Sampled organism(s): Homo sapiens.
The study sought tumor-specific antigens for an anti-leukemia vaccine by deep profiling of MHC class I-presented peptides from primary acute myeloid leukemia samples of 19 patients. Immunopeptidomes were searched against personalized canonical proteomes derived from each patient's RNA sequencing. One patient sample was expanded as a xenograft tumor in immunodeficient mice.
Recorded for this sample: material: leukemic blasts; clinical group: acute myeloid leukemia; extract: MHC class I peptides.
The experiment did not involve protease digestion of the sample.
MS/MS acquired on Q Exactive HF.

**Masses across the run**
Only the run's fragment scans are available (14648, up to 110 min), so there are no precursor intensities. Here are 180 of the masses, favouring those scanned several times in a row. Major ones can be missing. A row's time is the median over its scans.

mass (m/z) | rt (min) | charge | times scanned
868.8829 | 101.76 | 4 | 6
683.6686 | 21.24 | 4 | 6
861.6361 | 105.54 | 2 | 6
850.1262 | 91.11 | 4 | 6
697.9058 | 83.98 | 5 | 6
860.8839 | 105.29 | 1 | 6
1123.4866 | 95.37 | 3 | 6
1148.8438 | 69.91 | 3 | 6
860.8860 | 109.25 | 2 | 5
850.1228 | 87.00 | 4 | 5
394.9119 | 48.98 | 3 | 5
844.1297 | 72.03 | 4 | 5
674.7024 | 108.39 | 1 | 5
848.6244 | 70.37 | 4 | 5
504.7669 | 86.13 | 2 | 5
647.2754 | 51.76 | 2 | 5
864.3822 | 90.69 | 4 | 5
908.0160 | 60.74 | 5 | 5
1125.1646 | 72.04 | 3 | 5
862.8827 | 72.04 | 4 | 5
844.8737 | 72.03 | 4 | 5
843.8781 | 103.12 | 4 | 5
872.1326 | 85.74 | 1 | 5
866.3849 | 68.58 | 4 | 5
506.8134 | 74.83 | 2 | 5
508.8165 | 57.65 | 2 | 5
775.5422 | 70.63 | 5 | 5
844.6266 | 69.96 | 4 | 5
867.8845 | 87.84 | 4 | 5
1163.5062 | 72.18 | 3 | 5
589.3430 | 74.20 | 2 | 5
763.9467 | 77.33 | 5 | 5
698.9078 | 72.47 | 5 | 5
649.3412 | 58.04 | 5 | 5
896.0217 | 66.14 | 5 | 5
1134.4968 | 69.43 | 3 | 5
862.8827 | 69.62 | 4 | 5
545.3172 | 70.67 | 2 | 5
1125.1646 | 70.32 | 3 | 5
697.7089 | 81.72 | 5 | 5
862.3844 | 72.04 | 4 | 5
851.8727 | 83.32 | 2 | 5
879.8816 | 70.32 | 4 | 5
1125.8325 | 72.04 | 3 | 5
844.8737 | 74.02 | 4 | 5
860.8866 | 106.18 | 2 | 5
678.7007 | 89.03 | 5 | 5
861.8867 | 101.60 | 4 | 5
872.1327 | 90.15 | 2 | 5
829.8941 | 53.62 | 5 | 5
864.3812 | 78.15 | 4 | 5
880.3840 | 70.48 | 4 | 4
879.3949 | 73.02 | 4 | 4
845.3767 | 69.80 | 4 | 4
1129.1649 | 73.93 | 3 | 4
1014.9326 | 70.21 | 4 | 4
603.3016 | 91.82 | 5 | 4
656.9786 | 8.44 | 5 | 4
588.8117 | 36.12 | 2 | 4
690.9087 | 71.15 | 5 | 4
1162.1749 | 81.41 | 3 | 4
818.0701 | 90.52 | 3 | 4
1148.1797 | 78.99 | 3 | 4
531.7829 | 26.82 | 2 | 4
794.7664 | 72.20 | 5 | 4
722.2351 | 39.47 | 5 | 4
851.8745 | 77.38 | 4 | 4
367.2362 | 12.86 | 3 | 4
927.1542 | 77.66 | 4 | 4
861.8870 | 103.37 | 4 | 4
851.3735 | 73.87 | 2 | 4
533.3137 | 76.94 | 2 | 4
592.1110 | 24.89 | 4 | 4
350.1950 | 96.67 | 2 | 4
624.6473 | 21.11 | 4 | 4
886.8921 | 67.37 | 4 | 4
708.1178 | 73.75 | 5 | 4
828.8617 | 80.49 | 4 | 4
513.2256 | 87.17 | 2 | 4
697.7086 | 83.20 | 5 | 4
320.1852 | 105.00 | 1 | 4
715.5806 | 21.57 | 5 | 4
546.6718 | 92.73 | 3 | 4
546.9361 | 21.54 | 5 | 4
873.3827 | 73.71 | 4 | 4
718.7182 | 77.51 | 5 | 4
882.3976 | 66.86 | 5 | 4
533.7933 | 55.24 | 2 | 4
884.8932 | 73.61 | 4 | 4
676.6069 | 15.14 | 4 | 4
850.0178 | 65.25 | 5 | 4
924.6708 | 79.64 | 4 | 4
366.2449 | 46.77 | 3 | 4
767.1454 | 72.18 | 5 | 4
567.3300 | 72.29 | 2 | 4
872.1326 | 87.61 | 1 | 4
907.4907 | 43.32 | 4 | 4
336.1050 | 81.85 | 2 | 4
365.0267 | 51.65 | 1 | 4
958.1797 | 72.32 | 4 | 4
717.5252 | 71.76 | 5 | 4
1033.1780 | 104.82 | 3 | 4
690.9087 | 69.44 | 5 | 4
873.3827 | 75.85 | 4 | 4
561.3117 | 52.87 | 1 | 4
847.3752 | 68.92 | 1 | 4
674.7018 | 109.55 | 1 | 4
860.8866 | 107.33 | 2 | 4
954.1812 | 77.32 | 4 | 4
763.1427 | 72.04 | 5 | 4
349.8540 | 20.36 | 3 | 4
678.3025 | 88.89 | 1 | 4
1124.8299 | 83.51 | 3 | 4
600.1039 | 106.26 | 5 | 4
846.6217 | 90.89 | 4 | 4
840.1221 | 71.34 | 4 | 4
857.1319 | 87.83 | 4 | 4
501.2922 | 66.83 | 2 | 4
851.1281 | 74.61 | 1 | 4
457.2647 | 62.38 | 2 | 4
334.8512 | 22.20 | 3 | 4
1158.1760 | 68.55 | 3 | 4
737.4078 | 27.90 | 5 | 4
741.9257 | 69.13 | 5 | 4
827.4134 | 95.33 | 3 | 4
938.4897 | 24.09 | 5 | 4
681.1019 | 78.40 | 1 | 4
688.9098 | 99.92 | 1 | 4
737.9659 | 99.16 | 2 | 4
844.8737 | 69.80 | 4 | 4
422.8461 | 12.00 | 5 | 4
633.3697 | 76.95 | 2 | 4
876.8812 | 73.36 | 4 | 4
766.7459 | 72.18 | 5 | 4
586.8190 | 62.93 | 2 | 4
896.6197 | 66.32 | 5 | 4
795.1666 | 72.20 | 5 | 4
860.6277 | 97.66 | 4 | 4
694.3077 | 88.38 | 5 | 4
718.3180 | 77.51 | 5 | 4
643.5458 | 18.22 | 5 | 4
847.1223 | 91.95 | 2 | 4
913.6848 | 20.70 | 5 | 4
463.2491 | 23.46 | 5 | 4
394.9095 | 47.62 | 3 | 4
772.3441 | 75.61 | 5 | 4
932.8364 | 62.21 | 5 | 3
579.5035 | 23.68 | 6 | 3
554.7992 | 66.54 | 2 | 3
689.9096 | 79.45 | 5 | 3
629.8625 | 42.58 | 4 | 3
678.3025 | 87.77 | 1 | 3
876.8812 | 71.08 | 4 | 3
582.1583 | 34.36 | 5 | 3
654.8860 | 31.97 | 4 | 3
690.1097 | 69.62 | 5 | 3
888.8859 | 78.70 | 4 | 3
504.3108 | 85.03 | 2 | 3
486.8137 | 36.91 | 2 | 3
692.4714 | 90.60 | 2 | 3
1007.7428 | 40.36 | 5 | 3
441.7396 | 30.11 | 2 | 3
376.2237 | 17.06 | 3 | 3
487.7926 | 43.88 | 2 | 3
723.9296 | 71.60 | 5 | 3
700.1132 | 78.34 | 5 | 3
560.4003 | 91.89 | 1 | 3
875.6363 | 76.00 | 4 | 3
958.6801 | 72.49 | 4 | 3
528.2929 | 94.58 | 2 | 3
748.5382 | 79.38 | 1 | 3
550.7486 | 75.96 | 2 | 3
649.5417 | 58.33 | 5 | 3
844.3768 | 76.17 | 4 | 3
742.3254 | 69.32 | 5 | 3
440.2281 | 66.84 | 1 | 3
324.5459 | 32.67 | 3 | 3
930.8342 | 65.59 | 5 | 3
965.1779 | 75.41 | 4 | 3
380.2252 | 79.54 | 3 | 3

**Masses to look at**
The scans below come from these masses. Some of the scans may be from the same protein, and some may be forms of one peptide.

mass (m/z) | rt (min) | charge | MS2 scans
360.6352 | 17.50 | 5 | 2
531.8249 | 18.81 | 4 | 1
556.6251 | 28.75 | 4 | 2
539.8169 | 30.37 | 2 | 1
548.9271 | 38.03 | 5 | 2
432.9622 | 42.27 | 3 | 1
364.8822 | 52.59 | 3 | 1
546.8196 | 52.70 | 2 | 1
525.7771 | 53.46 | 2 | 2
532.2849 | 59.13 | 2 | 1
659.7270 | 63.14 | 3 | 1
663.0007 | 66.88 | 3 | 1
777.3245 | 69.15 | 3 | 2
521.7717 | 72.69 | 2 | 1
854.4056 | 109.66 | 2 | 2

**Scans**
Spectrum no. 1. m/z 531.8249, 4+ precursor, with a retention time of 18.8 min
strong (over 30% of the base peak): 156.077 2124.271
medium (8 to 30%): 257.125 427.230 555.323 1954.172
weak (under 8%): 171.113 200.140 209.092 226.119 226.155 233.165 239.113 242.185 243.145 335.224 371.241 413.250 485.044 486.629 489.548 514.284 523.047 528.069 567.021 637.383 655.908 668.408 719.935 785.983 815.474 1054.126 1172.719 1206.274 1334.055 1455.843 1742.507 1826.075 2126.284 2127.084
Peak identities: 156.08: y1 +H, 257.13: y2 +T, 427.23: y4 +AV, 555.32: y5 +K, 668.41: y6 +I, 815.47: y7 +F, 1455.84: y13, 1826.08: y16 +NKK, 1954.17: y17 +K, 171.11: b2 +GL, 413.25: b4 +KN, 335.22: b6^2 +KK, 239.11: y2-H2O, 719.94: b13-H2O^2, 2124.27: prec, 200.14: internal AK, 242.19: internal LK, 243.15: internal KN, 371.24: internal KNK
Candidate: GLKNKKGAKQQKFIKAVTH
Probability correct: 99%
Source protein: Zinc finger CCCH domain-containing protein 15 (ZC3H15, Q8WU90)

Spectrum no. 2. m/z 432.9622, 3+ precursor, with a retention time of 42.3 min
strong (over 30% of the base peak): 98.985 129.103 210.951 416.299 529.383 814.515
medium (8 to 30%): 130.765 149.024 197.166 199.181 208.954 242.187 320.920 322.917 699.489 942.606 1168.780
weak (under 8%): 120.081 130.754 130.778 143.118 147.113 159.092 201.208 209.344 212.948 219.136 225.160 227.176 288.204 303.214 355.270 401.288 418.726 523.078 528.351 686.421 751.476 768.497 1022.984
Peak identities: 147.11: y1 +K, 303.21: y2 +R, 416.30: y3 +I, 529.38: y4 +I, 699.49: y6 +GL, 814.52: y7 +D, 942.61: y8 +K, 528.35: y9^2 +I, 1168.78: y10 +L, 242.19: b2 +KL, 355.27: b3 +I, 768.50: b7, 129.10: y1-H2O, 225.16: b2-NH3, 751.48: b7-NH3
Candidate: KLIKDGLIIRK
Probability correct: 99%
Source protein: Large ribosomal subunit protein eL19 (RPL19, P84098)

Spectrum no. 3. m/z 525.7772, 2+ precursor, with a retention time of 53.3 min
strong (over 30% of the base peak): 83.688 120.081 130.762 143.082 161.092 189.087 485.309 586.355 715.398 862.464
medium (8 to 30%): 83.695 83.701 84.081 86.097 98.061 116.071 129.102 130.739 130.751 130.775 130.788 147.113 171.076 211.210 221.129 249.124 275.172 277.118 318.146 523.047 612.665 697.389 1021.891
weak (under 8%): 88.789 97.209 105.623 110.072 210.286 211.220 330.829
Peak identities: 147.11: y1 +K, 275.17: y3 +GA, 485.31: y5 +PL, 586.36: y6 +T, 715.40: y7 +E, 862.46: y8 +F, 189.09: b2 +ST, 129.10: y1-H2O, 697.39: y7-H2O, 171.08: b2-H2O, 318.15: b3-H2O, 161.09: a2, 221.13: internal TF-CO, 249.12: internal TF, 277.12: internal FE, 84.08: K-NH3 immonium, 86.10: L/I immonium, 120.08: F immonium
Candidate: STFETPLGAK
Probability correct: 99%
Source protein: Bone marrow proteoglycan (PRG2, P13727)

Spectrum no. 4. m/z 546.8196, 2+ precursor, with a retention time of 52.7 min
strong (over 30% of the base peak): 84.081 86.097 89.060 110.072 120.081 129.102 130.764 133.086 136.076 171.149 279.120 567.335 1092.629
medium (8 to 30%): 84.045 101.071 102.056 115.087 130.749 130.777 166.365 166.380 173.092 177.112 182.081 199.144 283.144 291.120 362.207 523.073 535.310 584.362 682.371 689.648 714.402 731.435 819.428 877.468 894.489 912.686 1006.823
Peak identities: 584.36: y5, 731.44: y6 +F, 894.49: y7 +Y, 199.14: b2 +VV, 362.21: b3 +Y, 567.34: y5-NH3, 714.40: y6-NH3, 877.47: y7-NH3, 171.15: a2, 1092.63: prec, 120.08: F immonium, 136.08: Y immonium
Candidate: VVYFPVRGR
Probability correct: 90%
Source protein: Glutathione S-transferase P (GSTP1, P09211)

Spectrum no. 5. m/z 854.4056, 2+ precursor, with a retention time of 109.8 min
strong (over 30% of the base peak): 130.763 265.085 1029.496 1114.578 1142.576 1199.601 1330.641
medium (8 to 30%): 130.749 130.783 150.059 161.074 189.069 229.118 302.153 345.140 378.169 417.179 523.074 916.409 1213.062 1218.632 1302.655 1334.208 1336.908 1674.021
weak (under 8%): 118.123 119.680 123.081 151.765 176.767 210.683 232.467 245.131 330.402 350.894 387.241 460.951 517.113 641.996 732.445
Peak identities: 150.06: y1 +M, 265.09: y2 +D, 378.17: y3 +I, 345.14: b3 +[+42.0106]-SNT, 916.41: b8, 1029.50: b9 +I, 1142.58: b10 +I, 1199.60: b11 +G, 1330.64: b12 +M, 1114.58: a10, 1302.66: a12, 161.07: internal GM-CO, 189.07: internal GM, 229.12: internal ID, 245.13: internal MI, 302.15: internal IGM, 417.18: internal GMID
Candidate: [+42.0106]-SNTQAERSIIGMIDM
Probability correct: 98%
Source protein: Protein S100-A7A (S100A7A, Q86SG5) (or a close relative)

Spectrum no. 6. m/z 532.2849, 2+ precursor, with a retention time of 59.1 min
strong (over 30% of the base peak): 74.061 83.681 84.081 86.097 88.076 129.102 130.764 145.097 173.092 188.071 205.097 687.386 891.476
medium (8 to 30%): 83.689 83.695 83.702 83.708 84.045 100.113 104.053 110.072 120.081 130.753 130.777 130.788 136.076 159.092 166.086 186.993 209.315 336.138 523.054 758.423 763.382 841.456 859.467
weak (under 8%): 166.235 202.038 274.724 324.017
Peak identities: 205.10: y1 +W, 336.14: y2 +M, 763.38: y6, 891.48: y7 +K, 173.09: b2 +TA, 859.47: b8, 841.46: b8-H2O, 74.06: a1, 145.10: a2, 84.05: E-H2O immonium, 84.08: K-NH3 immonium, 86.10: L/I immonium, 104.05: M immonium, 159.09: W immonium
Candidate: TAKKLGEMW
Probability correct: 98%
Source protein: High mobility group protein B2 (HMGB2, P26583)

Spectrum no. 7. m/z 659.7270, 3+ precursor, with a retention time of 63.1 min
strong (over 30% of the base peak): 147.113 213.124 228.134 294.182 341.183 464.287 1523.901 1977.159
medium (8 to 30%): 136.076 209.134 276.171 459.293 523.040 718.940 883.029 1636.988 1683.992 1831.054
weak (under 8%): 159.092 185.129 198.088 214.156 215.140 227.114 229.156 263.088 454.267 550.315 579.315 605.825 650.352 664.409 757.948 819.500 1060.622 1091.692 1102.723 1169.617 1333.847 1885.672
Peak identities: 147.11: y1 +K, 294.18: y2 +F, 464.29: y4 +GI, 579.32: y5 +D, 650.35: y6 +A, 718.94: y12^2, 1523.90: y13 +S, 1636.99: y14 +I, 883.03: y15^2 +Q, 213.12: b2 +[+42.0106]-AV, 341.18: b3 +Q, 454.27: b4 +I, 664.41: b11^2, 1683.99: b15, 1831.05: b16 +F, 276.17: y2-H2O, 185.13: a2, 1977.16: prec, 228.13: internal VQ
Candidate: [+42.0106]-AVQISKKRKFVADGIFK
Probability correct: 99%
Source protein: Small ribosomal subunit protein uS3 (RPS3, P23396)

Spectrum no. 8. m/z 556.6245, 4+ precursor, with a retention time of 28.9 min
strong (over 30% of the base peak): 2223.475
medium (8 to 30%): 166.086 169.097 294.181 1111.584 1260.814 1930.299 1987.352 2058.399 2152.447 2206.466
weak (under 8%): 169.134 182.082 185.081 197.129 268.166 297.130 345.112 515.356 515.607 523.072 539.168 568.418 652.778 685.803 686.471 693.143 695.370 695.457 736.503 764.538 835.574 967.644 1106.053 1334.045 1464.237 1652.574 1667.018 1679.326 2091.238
Peak identities: 166.09: y1 +F, 294.18: y2 +K, 1260.81: y11, 652.78: y17^3, 685.80: y18^3 +V, 2152.45: y19 +P, 169.10: b2 +AP, 268.17: b3 +V, 736.50: b7, 835.57: b8 +V, 1930.30: b18, 2058.40: b19 +K, 2223.48: prec
Candidate: APVKKLVVKGGKKKKQVLKF
Probability correct: 90%
Source protein: Large ribosomal subunit protein eL22 (RPL22, P35268)

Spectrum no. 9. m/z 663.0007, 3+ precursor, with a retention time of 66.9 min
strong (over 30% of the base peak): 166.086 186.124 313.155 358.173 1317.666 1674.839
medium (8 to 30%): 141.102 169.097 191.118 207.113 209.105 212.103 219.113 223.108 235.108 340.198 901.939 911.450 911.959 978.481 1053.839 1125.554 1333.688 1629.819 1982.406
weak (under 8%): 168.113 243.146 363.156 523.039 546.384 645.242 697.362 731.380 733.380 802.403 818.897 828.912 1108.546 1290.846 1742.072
Peak identities: 166.09: y1 +F, 313.16: y2 +F, 1629.82: y14, 186.12: b2 +GK, 243.15: b3 +G, 358.17: b4 +D, 697.36: b7 +PNK, 802.40: b15^2, 1674.84: b16 +A, 911.45: b17^2 +F, 168.11: b2-H2O, 169.10: b2-NH3, 219.11: b5-H2O^2, 828.91: b16-H2O^2, 207.11: internal YA-CO, 212.10: internal PN, 235.11: internal YA, 340.20: internal PNK, 911.96: b17^2 M+1
Candidate: GKGDPNKPRGKMSSYAFF
Probability correct: 90%
Source protein: High mobility group protein B2 (HMGB2, P26583)

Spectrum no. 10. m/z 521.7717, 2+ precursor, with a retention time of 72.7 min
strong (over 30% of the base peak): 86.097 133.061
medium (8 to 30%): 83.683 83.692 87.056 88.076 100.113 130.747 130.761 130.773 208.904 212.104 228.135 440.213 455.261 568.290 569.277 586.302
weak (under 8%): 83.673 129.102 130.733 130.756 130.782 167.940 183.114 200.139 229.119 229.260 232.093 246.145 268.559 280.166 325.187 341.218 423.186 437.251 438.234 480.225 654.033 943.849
Peak identities: 133.06: y1 +N, 246.15: y2 +L, 228.14: b2 +QV, 341.22: b3 +L, 455.26: b4 +N, 586.30: b5 +M, 229.12: y2-NH3, 440.21: y4-NH3, 437.25: b4-H2O, 438.23: b4-NH3, 568.29: b5-H2O, 569.28: b5-NH3, 200.14: a2, 212.10: internal PN, 325.19: internal PNL, 86.10: L/I immonium, 87.06: N immonium
Candidate: QVLNMPNLN
Probability correct: 99%
Source protein: Immunoglobulin G-binding protein A (spa, P38507, Staphylococcus aureus), a common contaminant

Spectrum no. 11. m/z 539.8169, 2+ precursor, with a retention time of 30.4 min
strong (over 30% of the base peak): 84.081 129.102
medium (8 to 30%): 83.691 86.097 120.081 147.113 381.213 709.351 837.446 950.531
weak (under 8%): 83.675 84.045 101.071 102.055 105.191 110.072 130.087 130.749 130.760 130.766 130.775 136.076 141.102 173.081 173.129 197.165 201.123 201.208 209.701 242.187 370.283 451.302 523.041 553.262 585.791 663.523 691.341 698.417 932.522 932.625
Peak identities: 147.11: y1 +K, 381.21: y3 +SF, 553.26: y5 +GD, 709.35: y7 +GV, 837.45: y8 +K, 950.53: y9 +L, 242.19: b2 +KL, 370.28: b3 +K, 698.42: b7, 932.52: b9 +SF, 129.10: y1-H2O, 130.09: y1-NH3, 691.34: y7-H2O, 84.08: K-NH3 immonium, 86.10: L/I immonium, 120.08: F immonium
Candidate: KLKGVGDSFK
Probability correct: 99%
Source protein: Hypoxia up-regulated protein 1 (HYOU1, Q9Y4L1)

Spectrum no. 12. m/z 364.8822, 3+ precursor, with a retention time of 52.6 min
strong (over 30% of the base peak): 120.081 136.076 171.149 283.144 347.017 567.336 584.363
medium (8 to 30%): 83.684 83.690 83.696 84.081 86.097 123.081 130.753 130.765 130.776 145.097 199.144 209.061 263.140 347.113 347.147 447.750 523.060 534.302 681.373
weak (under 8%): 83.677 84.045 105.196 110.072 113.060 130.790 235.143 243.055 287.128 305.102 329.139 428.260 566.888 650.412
Peak identities: 584.36: y5, 447.75: y7^2 +YF, 199.14: b2 +VV, 567.34: y5-NH3, 171.15: a2, 235.14: internal VY-CO, 263.14: internal VY, 120.08: F immonium, 136.08: Y immonium
Candidate: VVYFPVRGR
Probability correct: 90%
Source protein: Glutathione S-transferase P (GSTP1, P09211)

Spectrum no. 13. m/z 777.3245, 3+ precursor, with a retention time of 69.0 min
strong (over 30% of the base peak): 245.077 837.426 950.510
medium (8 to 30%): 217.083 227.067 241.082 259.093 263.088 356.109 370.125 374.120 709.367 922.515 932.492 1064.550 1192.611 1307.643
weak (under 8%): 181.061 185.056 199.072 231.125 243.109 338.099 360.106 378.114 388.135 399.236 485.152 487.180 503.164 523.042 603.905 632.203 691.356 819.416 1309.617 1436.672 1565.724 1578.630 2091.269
Peak identities: 263.09: y2 +ED, 378.11: y3 +D, 399.24: b3 +ELR, 709.37: b5 +YF, 837.43: b6 +Q, 950.51: b7 +I, 1064.55: b8 +N, 1192.61: b9 +Q, 1307.64: b10 +D, 1436.67: b11 +E, 1565.72: b12 +E, 245.08: y2-H2O, 360.11: y3-H2O, 691.36: b5-H2O, 819.42: b6-H2O, 932.49: b7-H2O, 922.52: a7, 241.08: internal EE-H2O, 243.11: internal NQ, 259.09: internal EE, 356.11: internal DEE-H2O, 370.13: internal EEE-H2O, 374.12: internal DEE, 388.14: internal EEE, 487.18: internal NQDE, 503.16: internal DEEE
Candidate: ELRYFQINQDEEEEEDED
Probability correct: 99%
Source protein: Large ribosomal subunit protein eL22 (RPL22, P35268)

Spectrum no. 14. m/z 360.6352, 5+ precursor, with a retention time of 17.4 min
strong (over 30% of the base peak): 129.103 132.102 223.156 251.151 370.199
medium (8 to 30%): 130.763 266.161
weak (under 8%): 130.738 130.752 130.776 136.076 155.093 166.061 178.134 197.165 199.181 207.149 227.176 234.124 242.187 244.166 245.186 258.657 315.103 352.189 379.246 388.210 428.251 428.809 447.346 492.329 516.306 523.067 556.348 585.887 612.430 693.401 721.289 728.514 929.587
Peak identities: 132.10: y1 +L, 245.19: y2 +L, 728.51: y6, 428.81: y7^2 +K, 585.89: y10^2 +KAD, 251.15: b2 +HI, 388.21: b3 +H, 516.31: b4 +K, 258.66: b4^2, 379.25: b6^2 +LK, 227.18: y2-H2O, 370.20: b3-H2O, 223.16: a2, 242.19: internal KL, 266.16: internal HK, 428.25: internal LKAD, 492.33: internal IHKL
Candidate: HIHKLKADKARKKLL
Probability correct: 99%
Source protein: Large ribosomal subunit protein eL19 (RPL19, P84098)

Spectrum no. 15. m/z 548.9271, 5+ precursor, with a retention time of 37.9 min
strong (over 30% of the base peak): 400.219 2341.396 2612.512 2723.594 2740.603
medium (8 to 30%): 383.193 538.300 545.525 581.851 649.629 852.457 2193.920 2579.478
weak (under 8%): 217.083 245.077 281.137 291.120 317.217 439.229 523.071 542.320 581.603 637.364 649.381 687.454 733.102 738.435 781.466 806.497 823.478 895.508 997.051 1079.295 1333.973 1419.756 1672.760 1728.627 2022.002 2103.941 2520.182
Peak identities: 317.22: y3 +GLK, 687.45: y6 +NKK, 2341.40: y19, 2612.51: y22 +GVD, 400.22: b4, 383.19: b4-NH3, 545.53: prec-NH3^5, 2740.60: prec
Candidate: KGVDPKFLRNMRFAKKHNKKGLK
Probability correct: 60%
Other candidates: none of these - 40%
Source protein: Large ribosomal subunit protein eL29 (RPL29, P47914), if the peptide is right

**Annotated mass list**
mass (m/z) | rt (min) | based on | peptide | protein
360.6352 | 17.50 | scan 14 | HIHKLKADKARKKLL | RPL19
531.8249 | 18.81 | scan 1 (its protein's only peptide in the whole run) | GLKNKKGAKQQKFIKAVTH | ZC3H15 (rests on one peptide)
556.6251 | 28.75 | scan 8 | APVKKLVVKGGKKKKQVLKF | RPL22
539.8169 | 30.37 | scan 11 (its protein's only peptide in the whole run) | KLKGVGDSFK | HYOU1 (rests on one peptide)
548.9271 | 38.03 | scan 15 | KGVDPKFLRNMRFAKKHNKKGLK (uncertain) | RPL29, if the peptide is right
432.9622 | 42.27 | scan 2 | KLIKDGLIIRK | RPL19
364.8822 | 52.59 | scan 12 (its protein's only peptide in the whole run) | VVYFPVRGR | GSTP1 (rests on one peptide)
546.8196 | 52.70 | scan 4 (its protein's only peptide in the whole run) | VVYFPVRGR | GSTP1 (rests on one peptide)
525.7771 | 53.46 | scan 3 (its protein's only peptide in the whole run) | STFETPLGAK | PRG2 (rests on one peptide)
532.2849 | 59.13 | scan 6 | TAKKLGEMW | HMGB2
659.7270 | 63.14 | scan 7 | [+42.0106]-AVQISKKRKFVADGIFK | RPS3
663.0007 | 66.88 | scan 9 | GKGDPNKPRGKMSSYAFF | HMGB2
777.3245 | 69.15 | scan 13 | ELRYFQINQDEEEEEDED | RPL22
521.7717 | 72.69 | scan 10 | QVLNMPNLN | spa of Staphylococcus aureus, a contaminant
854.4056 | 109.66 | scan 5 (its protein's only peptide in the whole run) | [+42.0106]-SNTQAERSIIGMIDM | S100A7A (or a close relative) (rests on one peptide)

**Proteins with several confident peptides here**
- Scans 2 and 14: 2 peptides of Large ribosomal subunit protein eL19 (RPL19, P84098). These scans cover residues 43-53 and 141-155 of its 196 residues.
- Scans 6 and 9: 2 peptides of High mobility group protein B2 (HMGB2, P26583). These scans cover residues 2-19 and 125-133 of its 209 residues.
- Scans 8 and 13: 2 peptides of Large ribosomal subunit protein eL22 (RPL22, P35268). These scans cover residues 2-21 and 111-128 of its 128 residues.